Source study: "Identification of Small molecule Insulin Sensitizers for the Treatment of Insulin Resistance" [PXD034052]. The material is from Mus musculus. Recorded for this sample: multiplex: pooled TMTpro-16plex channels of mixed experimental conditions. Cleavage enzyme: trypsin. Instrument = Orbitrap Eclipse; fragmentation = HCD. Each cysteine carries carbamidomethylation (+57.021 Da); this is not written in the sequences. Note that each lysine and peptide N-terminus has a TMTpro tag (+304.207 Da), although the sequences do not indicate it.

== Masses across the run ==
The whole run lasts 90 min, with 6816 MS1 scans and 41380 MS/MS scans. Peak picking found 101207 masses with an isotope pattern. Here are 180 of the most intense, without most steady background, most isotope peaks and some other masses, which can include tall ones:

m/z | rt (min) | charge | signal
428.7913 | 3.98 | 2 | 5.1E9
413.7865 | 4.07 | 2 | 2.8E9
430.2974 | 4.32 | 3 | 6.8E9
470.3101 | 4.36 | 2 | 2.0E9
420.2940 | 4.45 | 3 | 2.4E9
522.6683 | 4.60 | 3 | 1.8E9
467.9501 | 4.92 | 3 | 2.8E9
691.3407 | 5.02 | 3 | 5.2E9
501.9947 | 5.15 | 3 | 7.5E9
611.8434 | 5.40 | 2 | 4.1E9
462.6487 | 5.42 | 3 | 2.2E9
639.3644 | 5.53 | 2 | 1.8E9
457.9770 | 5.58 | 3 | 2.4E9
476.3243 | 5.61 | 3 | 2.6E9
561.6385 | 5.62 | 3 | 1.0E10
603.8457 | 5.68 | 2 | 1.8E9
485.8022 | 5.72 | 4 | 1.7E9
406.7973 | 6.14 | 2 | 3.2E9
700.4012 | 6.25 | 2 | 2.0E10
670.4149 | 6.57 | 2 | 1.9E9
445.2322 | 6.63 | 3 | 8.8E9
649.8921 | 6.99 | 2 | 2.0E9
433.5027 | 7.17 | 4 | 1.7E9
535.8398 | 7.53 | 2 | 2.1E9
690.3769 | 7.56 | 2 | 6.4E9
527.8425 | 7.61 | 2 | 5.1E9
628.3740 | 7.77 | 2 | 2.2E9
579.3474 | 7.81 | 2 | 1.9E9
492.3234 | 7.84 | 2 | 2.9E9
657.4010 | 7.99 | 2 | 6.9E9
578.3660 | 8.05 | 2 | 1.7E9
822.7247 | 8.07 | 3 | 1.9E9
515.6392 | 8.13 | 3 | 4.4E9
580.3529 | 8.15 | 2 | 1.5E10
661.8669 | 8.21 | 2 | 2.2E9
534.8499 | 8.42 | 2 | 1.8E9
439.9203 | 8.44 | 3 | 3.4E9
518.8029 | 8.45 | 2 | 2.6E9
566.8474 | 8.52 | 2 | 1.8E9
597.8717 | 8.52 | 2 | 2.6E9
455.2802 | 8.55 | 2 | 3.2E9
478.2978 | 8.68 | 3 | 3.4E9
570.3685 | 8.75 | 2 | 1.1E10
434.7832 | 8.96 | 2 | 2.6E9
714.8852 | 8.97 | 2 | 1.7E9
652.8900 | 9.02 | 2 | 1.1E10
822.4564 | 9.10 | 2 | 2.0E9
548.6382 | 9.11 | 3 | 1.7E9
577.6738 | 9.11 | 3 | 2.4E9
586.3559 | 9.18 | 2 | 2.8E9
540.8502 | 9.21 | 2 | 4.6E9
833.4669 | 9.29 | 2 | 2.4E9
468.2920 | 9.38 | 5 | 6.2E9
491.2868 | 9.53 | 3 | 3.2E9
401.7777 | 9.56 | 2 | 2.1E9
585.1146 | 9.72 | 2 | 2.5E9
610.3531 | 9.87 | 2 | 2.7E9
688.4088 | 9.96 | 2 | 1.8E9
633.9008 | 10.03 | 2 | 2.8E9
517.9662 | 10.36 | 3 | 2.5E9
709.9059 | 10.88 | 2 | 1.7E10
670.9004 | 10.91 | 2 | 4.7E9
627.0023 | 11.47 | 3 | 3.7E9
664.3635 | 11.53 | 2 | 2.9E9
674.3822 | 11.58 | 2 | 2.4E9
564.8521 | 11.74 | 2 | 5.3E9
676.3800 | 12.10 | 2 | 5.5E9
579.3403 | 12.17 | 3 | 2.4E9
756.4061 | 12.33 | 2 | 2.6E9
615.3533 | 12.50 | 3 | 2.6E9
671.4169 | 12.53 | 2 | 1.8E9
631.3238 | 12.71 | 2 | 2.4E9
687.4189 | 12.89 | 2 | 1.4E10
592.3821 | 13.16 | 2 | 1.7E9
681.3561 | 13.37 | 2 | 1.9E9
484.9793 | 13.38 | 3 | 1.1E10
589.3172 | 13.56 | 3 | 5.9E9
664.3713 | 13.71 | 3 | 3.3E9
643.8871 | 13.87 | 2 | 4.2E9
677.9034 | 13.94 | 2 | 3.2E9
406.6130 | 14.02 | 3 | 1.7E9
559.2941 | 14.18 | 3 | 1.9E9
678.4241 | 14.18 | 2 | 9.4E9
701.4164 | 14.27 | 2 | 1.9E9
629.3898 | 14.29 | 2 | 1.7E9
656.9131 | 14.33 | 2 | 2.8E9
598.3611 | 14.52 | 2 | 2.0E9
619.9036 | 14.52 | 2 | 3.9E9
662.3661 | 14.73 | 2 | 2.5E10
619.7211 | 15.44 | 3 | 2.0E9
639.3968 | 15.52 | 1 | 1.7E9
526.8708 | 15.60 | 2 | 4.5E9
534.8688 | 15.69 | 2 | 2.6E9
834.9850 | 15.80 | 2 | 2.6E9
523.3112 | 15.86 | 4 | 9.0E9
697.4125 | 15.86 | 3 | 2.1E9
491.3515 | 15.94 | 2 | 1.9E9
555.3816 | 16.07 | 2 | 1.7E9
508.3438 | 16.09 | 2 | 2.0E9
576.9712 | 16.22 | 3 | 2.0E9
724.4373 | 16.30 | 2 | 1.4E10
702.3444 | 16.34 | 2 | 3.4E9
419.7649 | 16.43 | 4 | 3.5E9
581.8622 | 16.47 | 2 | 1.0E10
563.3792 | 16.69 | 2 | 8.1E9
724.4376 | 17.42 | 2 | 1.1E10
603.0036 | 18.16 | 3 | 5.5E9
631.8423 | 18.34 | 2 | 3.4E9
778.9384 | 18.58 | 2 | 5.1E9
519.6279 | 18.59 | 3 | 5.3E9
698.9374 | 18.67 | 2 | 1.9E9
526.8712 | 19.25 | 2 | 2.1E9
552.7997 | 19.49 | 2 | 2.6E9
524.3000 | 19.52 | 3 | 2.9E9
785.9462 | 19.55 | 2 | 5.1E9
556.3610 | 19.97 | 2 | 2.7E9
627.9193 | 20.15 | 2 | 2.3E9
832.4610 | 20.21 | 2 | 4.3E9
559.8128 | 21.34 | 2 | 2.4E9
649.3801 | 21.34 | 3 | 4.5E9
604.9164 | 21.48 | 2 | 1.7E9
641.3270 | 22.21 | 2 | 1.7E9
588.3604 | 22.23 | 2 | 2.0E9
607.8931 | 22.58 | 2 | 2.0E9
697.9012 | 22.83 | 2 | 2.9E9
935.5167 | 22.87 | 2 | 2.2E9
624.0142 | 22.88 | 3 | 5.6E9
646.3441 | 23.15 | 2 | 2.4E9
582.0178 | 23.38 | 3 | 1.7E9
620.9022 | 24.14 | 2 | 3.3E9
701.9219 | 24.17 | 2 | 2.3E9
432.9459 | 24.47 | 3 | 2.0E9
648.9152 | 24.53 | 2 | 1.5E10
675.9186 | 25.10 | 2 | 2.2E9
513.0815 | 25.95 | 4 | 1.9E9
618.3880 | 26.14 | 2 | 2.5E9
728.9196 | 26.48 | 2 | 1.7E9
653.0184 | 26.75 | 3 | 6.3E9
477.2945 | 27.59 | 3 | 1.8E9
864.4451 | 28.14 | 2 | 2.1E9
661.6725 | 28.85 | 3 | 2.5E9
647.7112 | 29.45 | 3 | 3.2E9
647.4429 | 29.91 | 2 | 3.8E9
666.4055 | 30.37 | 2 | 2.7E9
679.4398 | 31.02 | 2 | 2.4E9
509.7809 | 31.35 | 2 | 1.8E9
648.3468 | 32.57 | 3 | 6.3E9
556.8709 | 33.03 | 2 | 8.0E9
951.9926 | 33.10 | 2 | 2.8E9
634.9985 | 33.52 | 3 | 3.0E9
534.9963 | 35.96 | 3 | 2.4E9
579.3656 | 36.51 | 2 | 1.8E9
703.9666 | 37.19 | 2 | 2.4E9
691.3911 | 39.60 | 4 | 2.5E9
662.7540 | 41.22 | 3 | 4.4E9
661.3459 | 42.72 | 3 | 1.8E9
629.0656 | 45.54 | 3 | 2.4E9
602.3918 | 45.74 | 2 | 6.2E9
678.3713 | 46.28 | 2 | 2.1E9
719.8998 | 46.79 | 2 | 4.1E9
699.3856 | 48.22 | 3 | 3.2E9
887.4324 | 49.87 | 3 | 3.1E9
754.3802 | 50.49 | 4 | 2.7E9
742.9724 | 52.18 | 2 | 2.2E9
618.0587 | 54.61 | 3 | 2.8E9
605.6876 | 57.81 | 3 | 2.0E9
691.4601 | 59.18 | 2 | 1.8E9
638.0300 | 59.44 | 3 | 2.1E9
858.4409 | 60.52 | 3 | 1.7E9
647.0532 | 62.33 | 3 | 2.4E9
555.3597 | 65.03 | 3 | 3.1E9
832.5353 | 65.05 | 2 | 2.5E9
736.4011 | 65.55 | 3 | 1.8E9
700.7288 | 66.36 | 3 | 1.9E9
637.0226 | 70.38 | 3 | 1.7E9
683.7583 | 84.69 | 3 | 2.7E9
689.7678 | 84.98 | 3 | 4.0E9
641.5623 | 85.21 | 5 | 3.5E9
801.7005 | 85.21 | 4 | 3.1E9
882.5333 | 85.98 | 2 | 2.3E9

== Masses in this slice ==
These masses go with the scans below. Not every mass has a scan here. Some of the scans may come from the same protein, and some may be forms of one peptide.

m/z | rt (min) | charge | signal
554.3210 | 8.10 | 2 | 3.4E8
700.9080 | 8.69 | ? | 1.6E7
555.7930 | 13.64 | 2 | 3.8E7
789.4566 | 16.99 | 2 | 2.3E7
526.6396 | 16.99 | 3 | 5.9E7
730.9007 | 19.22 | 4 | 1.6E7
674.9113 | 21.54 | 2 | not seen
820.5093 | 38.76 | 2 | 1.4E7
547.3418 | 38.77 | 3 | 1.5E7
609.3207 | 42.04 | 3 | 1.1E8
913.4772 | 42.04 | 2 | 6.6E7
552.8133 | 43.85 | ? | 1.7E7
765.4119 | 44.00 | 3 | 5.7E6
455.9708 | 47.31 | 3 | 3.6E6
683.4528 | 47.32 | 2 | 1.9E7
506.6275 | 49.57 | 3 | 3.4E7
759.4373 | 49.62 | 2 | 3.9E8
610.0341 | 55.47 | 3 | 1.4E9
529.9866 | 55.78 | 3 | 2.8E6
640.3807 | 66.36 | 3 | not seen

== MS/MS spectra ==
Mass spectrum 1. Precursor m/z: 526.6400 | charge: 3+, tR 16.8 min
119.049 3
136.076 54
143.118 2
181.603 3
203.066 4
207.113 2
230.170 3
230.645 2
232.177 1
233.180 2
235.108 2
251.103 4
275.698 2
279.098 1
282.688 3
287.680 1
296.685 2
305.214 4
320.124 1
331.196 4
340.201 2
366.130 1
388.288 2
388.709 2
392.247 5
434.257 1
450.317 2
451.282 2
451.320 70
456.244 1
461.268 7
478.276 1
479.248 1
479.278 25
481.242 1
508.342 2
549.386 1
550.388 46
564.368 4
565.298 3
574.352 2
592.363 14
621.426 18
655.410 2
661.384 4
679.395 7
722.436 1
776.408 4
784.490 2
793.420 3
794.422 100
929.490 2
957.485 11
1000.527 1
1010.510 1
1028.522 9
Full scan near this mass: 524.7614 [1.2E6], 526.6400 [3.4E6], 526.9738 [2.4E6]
Best candidate: SSISDYAVK
Reliability: very strong
Source protein: Protein arginine N-methyltransferase 1 (Prmt1, Q9JIF0)
Fragment annotation: 451.320 -> y1, 550.388 -> y2, 275.698 -> y2(2+), 621.426 -> y3, 784.490 -> y4, 392.247 -> b1, 479.278 -> b2, 592.363 -> b3, 679.395 -> b4, 794.422 -> b5, 957.485 -> b6, 1028.522 -> b7, 461.268 -> b2-18, 574.352 -> b3-18, 661.384 -> b4-18, 776.408 -> b5-18, 1010.510 -> b7-18, 451.282 -> a2, 564.368 -> a3, 929.490 -> a6, 1000.527 -> a7, 203.066 -> internal SD, 207.113 -> internal YA-28, 235.108 -> internal YA, 251.103 -> internal DY-28, 279.098 -> internal DY, 366.130 -> internal SDY, 136.076 -> imm. Y, 305.214 -> intact tag

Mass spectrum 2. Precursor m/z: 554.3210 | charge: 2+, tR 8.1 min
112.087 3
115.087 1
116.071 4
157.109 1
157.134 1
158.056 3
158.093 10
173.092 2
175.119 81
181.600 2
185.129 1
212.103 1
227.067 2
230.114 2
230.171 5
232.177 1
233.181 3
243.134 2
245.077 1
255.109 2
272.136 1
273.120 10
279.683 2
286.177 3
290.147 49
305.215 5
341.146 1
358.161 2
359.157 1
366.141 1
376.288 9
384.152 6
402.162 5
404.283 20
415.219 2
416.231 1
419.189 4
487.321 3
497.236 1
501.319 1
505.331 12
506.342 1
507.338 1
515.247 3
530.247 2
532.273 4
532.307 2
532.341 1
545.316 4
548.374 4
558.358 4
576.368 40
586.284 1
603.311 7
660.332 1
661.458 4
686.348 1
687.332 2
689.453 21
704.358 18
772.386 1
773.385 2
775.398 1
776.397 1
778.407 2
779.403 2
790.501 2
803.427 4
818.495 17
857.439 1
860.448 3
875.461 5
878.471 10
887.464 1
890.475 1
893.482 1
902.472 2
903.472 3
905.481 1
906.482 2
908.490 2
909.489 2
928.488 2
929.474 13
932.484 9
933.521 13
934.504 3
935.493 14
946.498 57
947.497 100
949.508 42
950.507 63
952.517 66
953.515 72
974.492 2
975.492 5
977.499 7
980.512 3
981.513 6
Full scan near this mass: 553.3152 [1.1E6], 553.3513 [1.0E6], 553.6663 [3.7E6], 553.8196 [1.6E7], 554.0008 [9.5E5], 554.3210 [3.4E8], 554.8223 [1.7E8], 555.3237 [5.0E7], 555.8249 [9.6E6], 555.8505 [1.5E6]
Best candidate: VTAIEDR
Reliability: very strong
Source protein: Protein arginine N-methyltransferase 1 (Prmt1, Q9JIF0)
Fragment annotation: 175.119 -> y1, 290.147 -> y2, 419.189 -> y3, 532.273 -> y4, 603.311 -> y5, 704.358 -> y6, 404.283 -> b1, 505.331 -> b2, 576.368 -> b3, 689.453 -> b4, 818.495 -> b5, 933.521 -> b6, 157.109 -> y1-18, 158.093 -> y1-17, 272.136 -> y2-18, 273.120 -> y2-17, 402.162 -> y3-17, 515.247 -> y4-17, 586.284 -> y5-17, 686.348 -> y6-18, 687.332 -> y6-17, 487.321 -> b2-18, 558.358 -> b3-18, 376.288 -> a1, 548.374 -> a3, 661.458 -> a4, 790.501 -> a5, 545.316 -> precursor-18(2+), 286.177 -> internal TAI, 358.161 -> internal IED, 415.219 -> internal TAIE, 112.087 -> imm. R-17, 305.215 -> intact tag

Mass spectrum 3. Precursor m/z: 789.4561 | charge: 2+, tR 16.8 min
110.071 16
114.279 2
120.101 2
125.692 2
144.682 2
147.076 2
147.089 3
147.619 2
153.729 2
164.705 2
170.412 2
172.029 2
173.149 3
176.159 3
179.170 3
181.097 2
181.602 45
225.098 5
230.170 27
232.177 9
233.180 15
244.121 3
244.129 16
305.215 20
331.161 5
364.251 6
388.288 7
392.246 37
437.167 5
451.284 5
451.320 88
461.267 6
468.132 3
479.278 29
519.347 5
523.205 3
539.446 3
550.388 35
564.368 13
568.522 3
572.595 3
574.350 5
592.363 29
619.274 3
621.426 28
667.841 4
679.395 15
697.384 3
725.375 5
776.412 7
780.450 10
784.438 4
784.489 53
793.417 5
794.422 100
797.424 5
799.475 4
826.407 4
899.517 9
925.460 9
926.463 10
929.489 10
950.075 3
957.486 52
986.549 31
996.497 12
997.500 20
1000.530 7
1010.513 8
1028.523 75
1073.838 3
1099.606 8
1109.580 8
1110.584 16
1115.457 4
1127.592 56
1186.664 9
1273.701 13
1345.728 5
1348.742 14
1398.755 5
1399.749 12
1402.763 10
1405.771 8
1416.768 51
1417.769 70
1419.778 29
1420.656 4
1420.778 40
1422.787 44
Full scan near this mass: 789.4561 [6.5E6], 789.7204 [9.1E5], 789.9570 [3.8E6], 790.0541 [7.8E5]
The same neutral mass as scan 1, in a different charge state and at about the same time. Shared peaks include scan 1's b4, b5, b6, b7, y1, y2, y3 and y4.
Best candidate: SSISDYAVK
Reliability: very strong
Source protein: Protein arginine N-methyltransferase 1 (Prmt1, Q9JIF0)
Fragment annotation: 451.320 -> y1, 550.388 -> y2, 621.426 -> y3, 784.489 -> y4, 899.517 -> y5, 986.549 -> y6, 1186.664 -> y8, 392.246 -> b1, 479.278 -> b2, 592.363 -> b3, 679.395 -> b4, 794.422 -> b5, 957.486 -> b6, 1028.523 -> b7, 1127.592 -> b8, 461.267 -> b2-18, 574.350 -> b3-18, 776.412 -> b5-18, 1010.513 -> b7-18, 1109.580 -> b8-18, 364.251 -> a1, 451.284 -> a2, 564.368 -> a3, 929.489 -> a6, 1000.530 -> a7, 780.450 -> precursor-18(2+), 437.167 -> internal SDYA, 305.215 -> intact tag

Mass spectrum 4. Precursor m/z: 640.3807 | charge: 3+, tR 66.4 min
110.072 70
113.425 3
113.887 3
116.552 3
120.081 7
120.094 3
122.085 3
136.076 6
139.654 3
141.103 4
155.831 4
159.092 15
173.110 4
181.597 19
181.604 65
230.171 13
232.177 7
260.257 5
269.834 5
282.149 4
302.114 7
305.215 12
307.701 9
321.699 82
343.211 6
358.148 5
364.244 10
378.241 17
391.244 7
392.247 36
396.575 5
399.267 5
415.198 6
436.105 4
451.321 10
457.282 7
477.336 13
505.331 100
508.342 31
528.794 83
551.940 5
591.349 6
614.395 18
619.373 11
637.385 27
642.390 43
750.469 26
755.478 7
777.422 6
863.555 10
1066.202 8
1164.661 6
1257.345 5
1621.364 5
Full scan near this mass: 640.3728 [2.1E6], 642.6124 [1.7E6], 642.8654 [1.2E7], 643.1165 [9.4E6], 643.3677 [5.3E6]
Best candidate: SIHLWDLLEGK
Reliability: very strong
Source protein: Caprin-1 (Caprin1, Q60865)
Fragment annotation: 451.321 -> y1, 508.342 -> y2, 637.385 -> y3, 750.469 -> y4, 863.555 -> y5, 1164.661 -> y7, 392.247 -> b1, 505.331 -> b2, 642.390 -> b3, 321.699 -> b3(2+), 755.478 -> b4, 378.241 -> b4(2+), 528.794 -> b6(2+), 619.373 -> y3-18, 477.336 -> a2, 614.395 -> a3, 302.114 -> internal WD, 415.198 -> internal LWD, 110.072 -> imm. H, 159.092 -> imm. W, 305.215 -> intact tag

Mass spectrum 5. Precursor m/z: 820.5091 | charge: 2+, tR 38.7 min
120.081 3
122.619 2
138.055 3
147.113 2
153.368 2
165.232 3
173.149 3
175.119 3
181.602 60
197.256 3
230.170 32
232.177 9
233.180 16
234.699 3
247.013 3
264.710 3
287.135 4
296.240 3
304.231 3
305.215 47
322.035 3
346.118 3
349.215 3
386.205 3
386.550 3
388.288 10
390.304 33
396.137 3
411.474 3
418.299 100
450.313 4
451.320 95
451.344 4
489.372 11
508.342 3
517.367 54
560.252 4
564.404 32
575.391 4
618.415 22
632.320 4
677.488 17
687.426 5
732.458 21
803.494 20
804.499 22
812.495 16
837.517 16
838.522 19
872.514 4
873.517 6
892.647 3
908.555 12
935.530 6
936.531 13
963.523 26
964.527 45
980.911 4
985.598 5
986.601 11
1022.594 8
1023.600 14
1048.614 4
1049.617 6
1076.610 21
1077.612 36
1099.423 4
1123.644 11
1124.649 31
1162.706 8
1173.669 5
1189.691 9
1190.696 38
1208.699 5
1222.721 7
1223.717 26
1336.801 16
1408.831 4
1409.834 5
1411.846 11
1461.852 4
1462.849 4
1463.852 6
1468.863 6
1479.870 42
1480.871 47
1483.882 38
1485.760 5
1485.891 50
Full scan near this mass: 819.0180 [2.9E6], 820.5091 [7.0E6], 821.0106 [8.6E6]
Best candidate: LVTNACLIK
Reliability: very strong
Source protein: Protein arginine N-methyltransferase 1 (Prmt1, Q9JIF0)
Fragment annotation: 451.320 -> y1, 564.404 -> y2, 677.488 -> y3, 837.517 -> y4, 908.555 -> y5, 1022.594 -> y6, 1123.644 -> y7, 1222.721 -> y8, 418.299 -> b1, 517.367 -> b2, 618.415 -> b3, 732.458 -> b4, 803.494 -> b5, 963.523 -> b6, 1076.610 -> b7, 1189.691 -> b8, 390.304 -> a1, 489.372 -> a2, 935.530 -> a6, 1048.614 -> a7, 287.135 -> internal TNA, 346.118 -> internal NAC, 386.205 -> internal VTNA, 305.215 -> intact tag

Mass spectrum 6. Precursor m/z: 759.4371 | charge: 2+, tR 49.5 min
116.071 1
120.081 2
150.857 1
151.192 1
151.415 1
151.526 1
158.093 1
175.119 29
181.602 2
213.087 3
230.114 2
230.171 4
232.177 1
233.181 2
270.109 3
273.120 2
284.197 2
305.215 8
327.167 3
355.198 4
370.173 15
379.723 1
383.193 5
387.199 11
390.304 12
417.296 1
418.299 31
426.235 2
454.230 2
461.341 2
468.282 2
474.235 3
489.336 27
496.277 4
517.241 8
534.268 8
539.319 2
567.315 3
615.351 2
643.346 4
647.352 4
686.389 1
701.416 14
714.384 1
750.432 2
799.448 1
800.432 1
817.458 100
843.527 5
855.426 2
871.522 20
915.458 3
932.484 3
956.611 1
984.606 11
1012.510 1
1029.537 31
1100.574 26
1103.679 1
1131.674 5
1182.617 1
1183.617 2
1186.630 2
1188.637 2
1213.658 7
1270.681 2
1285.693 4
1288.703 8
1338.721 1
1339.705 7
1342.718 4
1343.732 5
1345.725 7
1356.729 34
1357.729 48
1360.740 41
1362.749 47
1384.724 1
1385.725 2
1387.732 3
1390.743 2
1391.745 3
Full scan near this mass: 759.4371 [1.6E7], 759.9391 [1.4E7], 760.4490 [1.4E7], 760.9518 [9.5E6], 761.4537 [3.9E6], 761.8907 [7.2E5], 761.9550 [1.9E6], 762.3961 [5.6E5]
Best candidate: LAPDGLIFPDR
Reliability: very strong
Source protein: Protein arginine N-methyltransferase 1 (Prmt1, Q9JIF0)
Fragment annotation: 175.119 -> y1, 387.199 -> y3, 534.268 -> y4, 647.352 -> y5, 817.458 -> y7, 932.484 -> y8, 1029.537 -> y9, 1100.574 -> y10, 418.299 -> b1, 489.336 -> b2, 701.416 -> b4, 871.522 -> b6, 984.606 -> b7, 1131.674 -> b8, 158.093 -> y1-17, 273.120 -> y2-17, 370.173 -> y3-17, 517.241 -> y4-17, 799.448 -> y7-18, 800.432 -> y7-17, 915.458 -> y8-17, 1012.510 -> y9-17, 390.304 -> a1, 461.341 -> a2, 843.527 -> a6, 956.611 -> a7, 1103.679 -> a8, 750.432 -> precursor-18(2+), 213.087 -> internal PD, 270.109 -> internal PDG, 284.197 -> internal GLI, 383.193 -> internal PDGL, 496.277 -> internal PDGLI, 643.346 -> internal PDGLIF, 120.081 -> imm. F, 305.215 -> intact tag

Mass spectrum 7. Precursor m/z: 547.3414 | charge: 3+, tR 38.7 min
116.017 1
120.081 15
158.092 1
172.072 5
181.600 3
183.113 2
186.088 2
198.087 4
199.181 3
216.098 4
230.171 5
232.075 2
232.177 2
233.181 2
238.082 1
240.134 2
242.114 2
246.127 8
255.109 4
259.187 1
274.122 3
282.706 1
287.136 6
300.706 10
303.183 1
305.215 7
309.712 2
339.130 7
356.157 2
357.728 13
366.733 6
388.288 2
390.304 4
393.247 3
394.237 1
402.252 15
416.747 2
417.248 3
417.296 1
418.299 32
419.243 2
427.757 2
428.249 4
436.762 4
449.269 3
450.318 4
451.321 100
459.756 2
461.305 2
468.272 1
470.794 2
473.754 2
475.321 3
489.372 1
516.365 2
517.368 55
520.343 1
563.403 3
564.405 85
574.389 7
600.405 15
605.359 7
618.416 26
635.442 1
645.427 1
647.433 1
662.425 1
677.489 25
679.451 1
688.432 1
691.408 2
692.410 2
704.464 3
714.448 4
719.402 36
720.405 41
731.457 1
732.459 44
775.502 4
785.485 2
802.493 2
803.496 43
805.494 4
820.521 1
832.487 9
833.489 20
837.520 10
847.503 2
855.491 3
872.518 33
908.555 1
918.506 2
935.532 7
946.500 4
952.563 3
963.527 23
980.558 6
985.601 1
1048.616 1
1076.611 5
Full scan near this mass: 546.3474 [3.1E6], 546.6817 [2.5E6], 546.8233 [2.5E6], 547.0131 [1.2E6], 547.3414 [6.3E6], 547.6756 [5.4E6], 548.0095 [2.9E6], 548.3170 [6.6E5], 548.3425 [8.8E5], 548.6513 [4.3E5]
The same neutral mass as scan 5, in a different charge state and at about the same time. Shared peaks include scan 5's b5, b6, b7, y1, y2, y3, y4 and y5.
Best candidate: LVTNACLIK
Reliability: very strong
Source protein: Protein arginine N-methyltransferase 1 (Prmt1, Q9JIF0)
Fragment annotation: 451.321 -> y1, 564.405 -> y2, 282.706 -> y2(2+), 677.489 -> y3, 837.520 -> y4, 908.555 -> y5, 418.299 -> b1, 517.368 -> b2, 618.416 -> b3, 732.459 -> b4, 803.496 -> b5, 963.527 -> b6, 1076.611 -> b7, 600.405 -> b3-18, 714.448 -> b4-18, 785.485 -> b5-18, 946.500 -> b6-17, 390.304 -> a1, 489.372 -> a2, 704.464 -> a4, 775.502 -> a5, 935.532 -> a6, 1048.616 -> a7, 158.092 -> internal NA-28, 186.088 -> internal NA, 198.087 -> internal TN-18, 216.098 -> internal TN, 232.075 -> internal AC, 246.127 -> internal CL-28, 274.122 -> internal CL, 287.136 -> internal TNA, 305.215 -> intact tag

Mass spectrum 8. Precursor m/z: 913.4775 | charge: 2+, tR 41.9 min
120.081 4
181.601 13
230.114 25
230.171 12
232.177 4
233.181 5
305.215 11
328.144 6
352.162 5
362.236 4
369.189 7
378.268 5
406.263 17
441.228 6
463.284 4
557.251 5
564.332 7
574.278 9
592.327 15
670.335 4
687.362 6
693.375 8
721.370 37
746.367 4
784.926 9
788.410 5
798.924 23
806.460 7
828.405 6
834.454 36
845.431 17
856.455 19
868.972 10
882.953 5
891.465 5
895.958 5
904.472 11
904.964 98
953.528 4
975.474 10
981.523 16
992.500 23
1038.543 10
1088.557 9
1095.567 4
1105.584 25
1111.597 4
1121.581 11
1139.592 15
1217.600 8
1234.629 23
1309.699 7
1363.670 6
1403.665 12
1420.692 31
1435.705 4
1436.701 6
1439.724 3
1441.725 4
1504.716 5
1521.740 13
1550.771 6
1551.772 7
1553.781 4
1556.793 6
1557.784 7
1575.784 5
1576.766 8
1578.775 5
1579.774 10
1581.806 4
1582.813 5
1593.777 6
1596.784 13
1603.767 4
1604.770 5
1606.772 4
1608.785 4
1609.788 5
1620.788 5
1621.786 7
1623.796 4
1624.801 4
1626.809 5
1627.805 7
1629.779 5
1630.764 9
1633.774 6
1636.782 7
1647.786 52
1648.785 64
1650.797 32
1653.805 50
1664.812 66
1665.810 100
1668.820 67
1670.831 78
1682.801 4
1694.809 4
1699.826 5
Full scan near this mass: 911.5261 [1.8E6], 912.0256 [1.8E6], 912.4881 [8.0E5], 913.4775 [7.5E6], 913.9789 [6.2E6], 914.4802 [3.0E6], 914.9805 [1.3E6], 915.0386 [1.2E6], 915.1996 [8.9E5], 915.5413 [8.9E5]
Best candidate: TGEEIFGTIGMRPN
Reliability: very strong
Source protein: Protein arginine N-methyltransferase 1 (Prmt1, Q9JIF0)
Fragment annotation: 230.114 -> y2, 574.278 -> y5, 687.362 -> y6, 788.410 -> y7, 845.431 -> y8, 992.500 -> y9, 1105.584 -> y10, 1234.629 -> y11, 1363.670 -> y12, 1420.692 -> y13, 406.263 -> b1, 463.284 -> b2, 592.327 -> b3, 721.370 -> b4, 834.454 -> b5, 981.523 -> b6, 1038.543 -> b7, 1139.592 -> b8, 1309.699 -> b10, 798.924 -> b12(2+), 369.189 -> y3-17, 557.251 -> y5-17, 670.335 -> y6-17, 828.405 -> y8-17, 975.474 -> y9-17, 1088.557 -> y10-17, 1217.600 -> y11-17, 1403.665 -> y13-17, 1121.581 -> b8-18, 378.268 -> a1, 564.332 -> a3, 693.375 -> a4, 806.460 -> a5, 953.528 -> a6, 1111.597 -> a8, 904.472 -> precursor-18(2+), 904.964 -> precursor-17(2+), 120.081 -> imm. F, 305.215 -> intact tag

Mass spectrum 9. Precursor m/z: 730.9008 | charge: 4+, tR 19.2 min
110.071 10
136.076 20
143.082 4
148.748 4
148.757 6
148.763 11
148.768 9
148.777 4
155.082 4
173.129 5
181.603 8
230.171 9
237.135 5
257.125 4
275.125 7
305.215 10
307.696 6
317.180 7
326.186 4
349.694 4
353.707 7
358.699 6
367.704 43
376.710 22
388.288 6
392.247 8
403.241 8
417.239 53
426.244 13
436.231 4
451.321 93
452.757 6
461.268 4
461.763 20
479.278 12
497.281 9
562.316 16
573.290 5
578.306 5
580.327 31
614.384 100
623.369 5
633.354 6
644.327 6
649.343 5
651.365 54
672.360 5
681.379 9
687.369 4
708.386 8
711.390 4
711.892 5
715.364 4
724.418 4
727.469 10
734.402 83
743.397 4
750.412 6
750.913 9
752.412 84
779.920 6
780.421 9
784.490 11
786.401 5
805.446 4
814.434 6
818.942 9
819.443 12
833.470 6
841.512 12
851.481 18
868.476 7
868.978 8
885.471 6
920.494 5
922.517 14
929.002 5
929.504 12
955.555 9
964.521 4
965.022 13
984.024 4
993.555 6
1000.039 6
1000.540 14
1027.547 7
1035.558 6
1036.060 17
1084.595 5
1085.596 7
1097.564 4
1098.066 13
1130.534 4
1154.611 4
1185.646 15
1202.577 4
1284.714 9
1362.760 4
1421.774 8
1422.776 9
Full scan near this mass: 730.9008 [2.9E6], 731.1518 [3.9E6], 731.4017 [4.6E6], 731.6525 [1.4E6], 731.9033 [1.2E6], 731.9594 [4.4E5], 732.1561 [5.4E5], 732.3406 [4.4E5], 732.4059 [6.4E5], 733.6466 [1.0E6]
Best candidate: SSTATVAAAGQIHHVTENGGLYK
Reliability: very strong
Source protein: Serine palmitoyltransferase 2 (Sptlc2, P97363)
Fragment annotation: 451.321 -> y1, 614.384 -> y2, 307.696 -> y2(2+), 727.469 -> y3, 784.490 -> y4, 841.512 -> y5, 955.555 -> y6, 1084.595 -> y7, 1185.646 -> y8, 1284.714 -> y9, 1421.774 -> y10, 711.390 -> y10(2+), 779.920 -> y11(2+), 929.002 -> y14(2+), 964.521 -> y15(2+), 1000.039 -> y16(2+), 1035.558 -> y17(2+), 392.247 -> b1, 479.278 -> b2, 580.327 -> b3, 651.365 -> b4, 752.412 -> b5, 851.481 -> b6, 922.517 -> b7, 993.555 -> b8, 1362.760 -> b12, 750.412 -> b13(2+), 818.942 -> b14(2+), 868.476 -> b15(2+), 1097.564 -> b20(2+), 920.494 -> y14-17(2+), 461.268 -> b2-18, 562.316 -> b3-18, 633.354 -> b4-18, 734.402 -> b5-18, 833.470 -> b6-18, 623.369 -> a4, 724.418 -> a5, 143.082 -> internal AA, 237.135 -> internal HV, 257.125 -> internal AGQ, 275.125 -> internal HH, 436.231 -> internal GQIH, 110.071 -> imm. H, 136.076 -> imm. Y, 305.215 -> intact tag, 711.892 -> y10(2+) isotope, 750.913 -> b13(2+) isotope, 780.421 -> y11(2+) isotope, 819.443 -> b14(2+) isotope, 868.978 -> b15(2+) isotope, 1000.540 -> y16(2+) isotope, 1422.776 -> y10 isotope

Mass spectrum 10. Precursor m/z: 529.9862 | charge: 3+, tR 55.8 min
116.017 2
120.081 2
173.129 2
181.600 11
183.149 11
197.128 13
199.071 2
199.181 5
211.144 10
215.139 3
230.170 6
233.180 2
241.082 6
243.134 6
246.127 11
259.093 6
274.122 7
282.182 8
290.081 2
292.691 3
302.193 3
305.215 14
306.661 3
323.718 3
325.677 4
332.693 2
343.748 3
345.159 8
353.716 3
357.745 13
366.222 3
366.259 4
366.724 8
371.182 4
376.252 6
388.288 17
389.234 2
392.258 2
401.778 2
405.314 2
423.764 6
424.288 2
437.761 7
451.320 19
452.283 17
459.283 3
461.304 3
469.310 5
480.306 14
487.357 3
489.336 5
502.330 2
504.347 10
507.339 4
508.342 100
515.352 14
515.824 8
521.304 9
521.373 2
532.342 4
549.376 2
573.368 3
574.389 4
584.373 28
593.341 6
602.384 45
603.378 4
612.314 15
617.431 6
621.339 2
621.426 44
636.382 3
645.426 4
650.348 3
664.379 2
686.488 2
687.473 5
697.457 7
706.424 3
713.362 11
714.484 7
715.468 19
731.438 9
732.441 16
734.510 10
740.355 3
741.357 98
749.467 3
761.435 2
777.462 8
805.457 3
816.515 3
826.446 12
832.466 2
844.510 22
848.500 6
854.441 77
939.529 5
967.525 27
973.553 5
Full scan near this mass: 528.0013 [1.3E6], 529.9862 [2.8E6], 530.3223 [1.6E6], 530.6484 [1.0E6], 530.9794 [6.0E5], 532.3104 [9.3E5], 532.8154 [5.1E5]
Best candidate: FCELLIGK
Reliability: very strong
Source protein: Ankyrin repeat domain-containing protein 17 (Ankrd17, Q99NH0)
Fragment annotation: 451.320 -> y1, 508.342 -> y2, 621.426 -> y3, 734.510 -> y4, 452.283 -> b1, 612.314 -> b2, 741.357 -> b3, 854.441 -> b4, 967.525 -> b5, 480.306 -> y6-17(2+), 424.288 -> a1, 713.362 -> a3, 826.446 -> a4, 939.529 -> a5, 215.139 -> internal EL-28, 243.134 -> internal EL, 290.081 -> internal CE, 120.081 -> imm. F, 305.215 -> intact tag

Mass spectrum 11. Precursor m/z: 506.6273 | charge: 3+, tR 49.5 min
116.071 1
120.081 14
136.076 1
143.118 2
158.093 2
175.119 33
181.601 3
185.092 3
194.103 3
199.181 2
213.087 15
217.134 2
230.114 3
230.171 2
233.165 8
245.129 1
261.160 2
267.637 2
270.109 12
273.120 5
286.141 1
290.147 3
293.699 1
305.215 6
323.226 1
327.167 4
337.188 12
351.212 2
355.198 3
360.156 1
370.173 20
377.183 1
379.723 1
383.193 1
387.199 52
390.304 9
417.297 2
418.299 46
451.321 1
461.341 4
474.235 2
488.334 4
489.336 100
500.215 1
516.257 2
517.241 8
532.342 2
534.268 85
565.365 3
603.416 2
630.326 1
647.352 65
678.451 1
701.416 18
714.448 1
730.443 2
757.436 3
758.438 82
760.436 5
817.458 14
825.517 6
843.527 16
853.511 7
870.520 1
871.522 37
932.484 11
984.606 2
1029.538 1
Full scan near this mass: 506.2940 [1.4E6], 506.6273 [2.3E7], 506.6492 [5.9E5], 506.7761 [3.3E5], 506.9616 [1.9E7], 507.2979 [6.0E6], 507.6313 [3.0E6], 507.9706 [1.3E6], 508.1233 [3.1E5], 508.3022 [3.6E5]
The same neutral mass as scan 6, at another charge and at about the same time. Shared peaks include scan 6's b7, y1, y3, y4, y5, y7, y8 and y9.
Best candidate: LAPDGLIFPDR
Reliability: very strong
Source protein: Protein arginine N-methyltransferase 1 (Prmt1, Q9JIF0)
Fragment annotation: 175.119 -> y1, 290.147 -> y2, 387.199 -> y3, 194.103 -> y3(2+), 534.268 -> y4, 267.637 -> y4(2+), 647.352 -> y5, 760.436 -> y6, 817.458 -> y7, 932.484 -> y8, 1029.538 -> y9, 418.299 -> b1, 489.336 -> b2, 701.416 -> b4, 758.438 -> b5, 871.522 -> b6, 984.606 -> b7, 158.093 -> y1-17, 273.120 -> y2-17, 370.173 -> y3-17, 516.257 -> y4-18, 517.241 -> y4-17, 630.326 -> y5-17, 853.511 -> b6-18, 390.304 -> a1, 461.341 -> a2, 730.443 -> a5, 843.527 -> a6, 185.092 -> internal PD-28, 213.087 -> internal PD, 217.134 -> internal FP-28, 233.165 -> internal IF-28, 245.129 -> internal FP, 261.160 -> internal IF, 270.109 -> internal PDG, 286.141 -> internal DGL, 360.156 -> internal FPD, 383.193 -> internal PDGL, 120.081 -> imm. F, 305.215 -> intact tag

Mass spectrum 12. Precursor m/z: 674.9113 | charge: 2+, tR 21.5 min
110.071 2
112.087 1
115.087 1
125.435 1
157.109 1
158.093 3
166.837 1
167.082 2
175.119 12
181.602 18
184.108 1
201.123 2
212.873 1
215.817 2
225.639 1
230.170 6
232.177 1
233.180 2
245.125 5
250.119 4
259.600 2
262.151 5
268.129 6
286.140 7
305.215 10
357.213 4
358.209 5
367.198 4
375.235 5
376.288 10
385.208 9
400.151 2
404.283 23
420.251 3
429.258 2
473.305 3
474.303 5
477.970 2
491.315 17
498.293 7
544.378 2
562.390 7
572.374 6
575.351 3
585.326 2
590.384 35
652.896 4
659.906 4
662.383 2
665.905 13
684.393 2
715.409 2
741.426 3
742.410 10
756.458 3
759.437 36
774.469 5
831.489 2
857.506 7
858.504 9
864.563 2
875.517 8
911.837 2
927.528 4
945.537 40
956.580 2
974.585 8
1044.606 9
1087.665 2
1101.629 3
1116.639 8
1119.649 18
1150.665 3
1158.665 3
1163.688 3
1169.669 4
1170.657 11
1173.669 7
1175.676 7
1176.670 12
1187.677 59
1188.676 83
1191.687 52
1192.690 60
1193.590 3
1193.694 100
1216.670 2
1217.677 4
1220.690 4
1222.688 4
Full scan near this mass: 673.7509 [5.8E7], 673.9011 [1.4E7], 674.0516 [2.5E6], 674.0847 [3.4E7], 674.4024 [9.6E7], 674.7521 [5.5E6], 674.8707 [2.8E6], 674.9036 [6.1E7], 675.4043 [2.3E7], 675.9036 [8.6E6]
Best candidate: VSVPSTVISR
Reliability: very strong
Source protein: Ankyrin repeat domain-containing protein 17 (Ankrd17, Q99NH0)
Fragment annotation: 175.119 -> y1, 262.151 -> y2, 375.235 -> y3, 474.303 -> y4, 575.351 -> y5, 662.383 -> y6, 759.437 -> y7, 858.504 -> y8, 945.537 -> y9, 404.283 -> b1, 491.315 -> b2, 590.384 -> b3, 774.469 -> b5, 875.517 -> b6, 974.585 -> b7, 1087.665 -> b8, 157.109 -> y1-18, 158.093 -> y1-17, 245.125 -> y2-17, 358.209 -> y3-17, 741.426 -> y7-18, 742.410 -> y7-17, 927.528 -> y9-18, 473.305 -> b2-18, 572.374 -> b3-18, 756.458 -> b5-18, 857.506 -> b6-18, 956.580 -> b7-18, 376.288 -> a1, 562.390 -> a3, 665.905 -> precursor-18(2+), 268.129 -> internal PST-18, 286.140 -> internal PST, 385.208 -> internal VPST, 498.293 -> internal PSTVI, 585.326 -> internal PSTVIS, 112.087 -> imm. R-17, 305.215 -> intact tag

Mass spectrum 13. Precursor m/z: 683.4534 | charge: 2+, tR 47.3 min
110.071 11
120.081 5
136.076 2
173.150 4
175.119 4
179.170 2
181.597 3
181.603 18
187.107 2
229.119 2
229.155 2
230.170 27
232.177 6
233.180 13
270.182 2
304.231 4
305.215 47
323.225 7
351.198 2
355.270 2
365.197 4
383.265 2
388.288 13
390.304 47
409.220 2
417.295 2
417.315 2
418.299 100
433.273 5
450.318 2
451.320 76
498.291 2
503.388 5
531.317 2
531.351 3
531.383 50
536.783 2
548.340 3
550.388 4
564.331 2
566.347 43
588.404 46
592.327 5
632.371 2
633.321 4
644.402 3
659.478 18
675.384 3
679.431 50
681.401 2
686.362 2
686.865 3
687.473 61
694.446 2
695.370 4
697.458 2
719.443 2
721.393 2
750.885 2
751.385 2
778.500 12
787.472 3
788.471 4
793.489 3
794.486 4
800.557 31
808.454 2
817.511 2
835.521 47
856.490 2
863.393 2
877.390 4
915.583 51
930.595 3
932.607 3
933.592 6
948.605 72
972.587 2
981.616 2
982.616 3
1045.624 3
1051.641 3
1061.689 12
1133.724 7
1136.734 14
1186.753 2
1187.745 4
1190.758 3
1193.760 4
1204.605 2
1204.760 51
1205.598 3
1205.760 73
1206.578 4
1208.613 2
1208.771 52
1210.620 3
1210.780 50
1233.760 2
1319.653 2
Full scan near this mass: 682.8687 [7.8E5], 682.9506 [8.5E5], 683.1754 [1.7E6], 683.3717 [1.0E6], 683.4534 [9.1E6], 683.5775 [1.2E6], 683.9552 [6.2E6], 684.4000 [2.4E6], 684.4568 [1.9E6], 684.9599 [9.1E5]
Best candidate: ILGVIDK
Reliability: very strong
Source protein: Caprin-1 (Caprin1, Q60865)
Fragment annotation: 451.320 -> y1, 566.347 -> y2, 679.431 -> y3, 778.500 -> y4, 835.521 -> y5, 948.605 -> y6, 418.299 -> b1, 531.383 -> b2, 588.404 -> b3, 687.473 -> b4, 800.557 -> b5, 915.583 -> b6, 548.340 -> y2-18, 817.511 -> y5-18, 930.595 -> y6-18, 390.304 -> a1, 503.388 -> a2, 659.478 -> a4, 229.119 -> internal ID, 270.182 -> internal LGV, 383.265 -> internal LGVI, 305.215 -> intact tag

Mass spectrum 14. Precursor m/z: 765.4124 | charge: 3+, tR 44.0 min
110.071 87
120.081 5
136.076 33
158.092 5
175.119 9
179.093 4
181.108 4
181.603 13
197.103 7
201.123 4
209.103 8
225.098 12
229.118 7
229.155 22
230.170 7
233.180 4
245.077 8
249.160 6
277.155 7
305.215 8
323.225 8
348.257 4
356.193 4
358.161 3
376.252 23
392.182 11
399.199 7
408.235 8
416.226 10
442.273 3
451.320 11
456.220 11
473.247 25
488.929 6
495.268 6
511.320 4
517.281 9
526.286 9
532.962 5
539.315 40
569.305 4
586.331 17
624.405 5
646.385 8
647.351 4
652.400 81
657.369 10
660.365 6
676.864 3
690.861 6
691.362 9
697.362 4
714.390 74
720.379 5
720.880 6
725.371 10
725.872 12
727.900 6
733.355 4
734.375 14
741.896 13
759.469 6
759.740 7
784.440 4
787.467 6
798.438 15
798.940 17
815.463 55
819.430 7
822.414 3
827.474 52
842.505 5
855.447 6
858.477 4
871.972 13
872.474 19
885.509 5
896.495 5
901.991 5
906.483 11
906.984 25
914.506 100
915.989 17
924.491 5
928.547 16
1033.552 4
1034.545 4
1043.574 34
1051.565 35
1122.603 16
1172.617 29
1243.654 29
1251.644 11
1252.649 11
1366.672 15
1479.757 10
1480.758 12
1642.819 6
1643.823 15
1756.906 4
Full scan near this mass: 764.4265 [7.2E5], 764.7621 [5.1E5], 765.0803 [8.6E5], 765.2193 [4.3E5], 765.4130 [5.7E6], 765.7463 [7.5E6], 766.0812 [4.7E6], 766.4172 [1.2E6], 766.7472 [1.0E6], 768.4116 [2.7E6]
Best candidate: AYLYLDEAHSIGALGPSGR
Reliability: very strong
Source protein: Serine palmitoyltransferase 2 (Sptlc2, P97363)
Fragment annotation: 175.119 -> y1, 416.226 -> y4, 473.247 -> y5, 586.331 -> y6, 657.369 -> y7, 714.390 -> y8, 827.474 -> y9, 914.506 -> y10, 1051.565 -> y11, 526.286 -> y11(2+), 1122.603 -> y12, 1251.644 -> y13, 1366.672 -> y14, 1479.757 -> y15, 1642.819 -> y16, 376.252 -> b1, 539.315 -> b2, 652.400 -> b3, 815.463 -> b4, 928.547 -> b5, 1043.574 -> b6, 1172.617 -> b7, 1243.654 -> b8, 690.861 -> b9(2+), 734.375 -> b10(2+), 819.430 -> b12(2+), 158.092 -> y1-17, 399.199 -> y4-17, 456.220 -> y5-17, 569.305 -> y6-17, 697.362 -> y8-17, 896.495 -> y10-18, 1033.552 -> y11-18, 1034.545 -> y11-17, 517.281 -> y11-18(2+), 725.371 -> b10-18(2+), 348.257 -> a1, 511.320 -> a2, 624.405 -> a3, 787.467 -> a4, 759.740 -> precursor-17(3+), 181.108 -> internal AH-28, 197.103 -> internal HS-28, 201.123 -> internal SI, 209.103 -> internal AH, 225.098 -> internal HS, 229.118 -> internal LD, 245.077 -> internal DE, 249.160 -> internal YL-28, 277.155 -> internal YL, 358.161 -> internal LDE, 392.182 -> internal YLD, 110.071 -> imm. H, 136.076 -> imm. Y, 305.215 -> intact tag, 691.362 -> b9(2+) isotope, 725.872 -> b10-18(2+) isotope, 1252.649 -> y13 isotope, 1480.758 -> y15 isotope

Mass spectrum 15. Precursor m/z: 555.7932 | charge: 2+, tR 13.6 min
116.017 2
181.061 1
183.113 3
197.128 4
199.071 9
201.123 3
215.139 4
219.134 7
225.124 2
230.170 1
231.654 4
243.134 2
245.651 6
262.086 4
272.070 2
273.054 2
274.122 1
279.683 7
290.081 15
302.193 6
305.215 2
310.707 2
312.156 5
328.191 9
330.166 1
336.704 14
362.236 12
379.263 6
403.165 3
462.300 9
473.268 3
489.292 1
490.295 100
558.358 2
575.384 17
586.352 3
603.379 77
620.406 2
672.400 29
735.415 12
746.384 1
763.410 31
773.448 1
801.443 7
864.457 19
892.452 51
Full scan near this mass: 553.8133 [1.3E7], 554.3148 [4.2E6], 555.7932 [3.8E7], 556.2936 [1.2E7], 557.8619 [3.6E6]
Best candidate: GQLCELS
Reliability: very strong
Source protein: Protein arginine N-methyltransferase 1 (Prmt1, Q9JIF0)
Fragment annotation: 219.134 -> y2, 362.236 -> b1, 490.295 -> b2, 603.379 -> b3, 763.410 -> b4, 892.452 -> b5, 201.123 -> y2-18, 330.166 -> y3-18, 473.268 -> b2-17, 586.352 -> b3-17, 746.384 -> b4-17, 462.300 -> a2, 575.384 -> a3, 735.415 -> a4, 864.457 -> a5, 215.139 -> internal EL-28, 225.124 -> internal EL-18, 243.134 -> internal EL, 262.086 -> internal CE-28, 272.070 -> internal CE-18, 274.122 -> internal LC, 290.081 -> internal CE, 403.165 -> internal LCE, 305.215 -> intact tag

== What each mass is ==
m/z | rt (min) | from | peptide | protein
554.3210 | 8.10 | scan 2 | VTAIEDR | Prmt1
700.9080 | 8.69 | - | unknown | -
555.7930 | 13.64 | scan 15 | GQLCELS | Prmt1
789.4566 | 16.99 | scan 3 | SSISDYAVK | Prmt1
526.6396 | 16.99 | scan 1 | SSISDYAVK | Prmt1
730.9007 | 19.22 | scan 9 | SSTATVAAAGQIHHVTENGGLYK | Sptlc2
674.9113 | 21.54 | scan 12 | VSVPSTVISR | Ankrd17
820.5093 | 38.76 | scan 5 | LVTNACLIK | Prmt1
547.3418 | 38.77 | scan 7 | LVTNACLIK | Prmt1
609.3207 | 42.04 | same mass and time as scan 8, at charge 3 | TGEEIFGTIGMRPN | Prmt1
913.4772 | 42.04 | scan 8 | TGEEIFGTIGMRPN | Prmt1
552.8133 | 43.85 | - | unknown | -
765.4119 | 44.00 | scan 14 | AYLYLDEAHSIGALGPSGR | Sptlc2
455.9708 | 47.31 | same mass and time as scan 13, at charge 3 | ILGVIDK | Caprin1
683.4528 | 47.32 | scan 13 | ILGVIDK | Caprin1
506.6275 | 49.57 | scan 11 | LAPDGLIFPDR | Prmt1
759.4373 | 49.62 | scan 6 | LAPDGLIFPDR | Prmt1
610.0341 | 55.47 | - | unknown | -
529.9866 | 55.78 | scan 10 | FCELLIGK | Ankrd17
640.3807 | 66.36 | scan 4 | SIHLWDLLEGK | Caprin1

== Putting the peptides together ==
- Scans 1, 2, 3, 5, 6, 7, 8, 11 and 15: 6 peptides of Protein arginine N-methyltransferase 1 (Prmt1, Q9JIF0). These scans cover residues 120-128, 185-195, 200-206, 245-253, 327-340 and 357-363 of its 371 residues.
- Scans 4 and 13: 2 peptides of Caprin-1 (Caprin1, Q60865). These scans cover residues 55-61 and 209-219 of its 707 residues.
- Scans 9 and 14: 2 peptides of Serine palmitoyltransferase 2 (Sptlc2, P97363). These scans cover residues 32-54 and 337-355 of its 560 residues.
- Scans 10 and 12: 2 peptides of Ankyrin repeat domain-containing protein 17 (Ankrd17, Q99NH0). These scans cover residues 1331-1338 and 1726-1735 of its 2603 residues.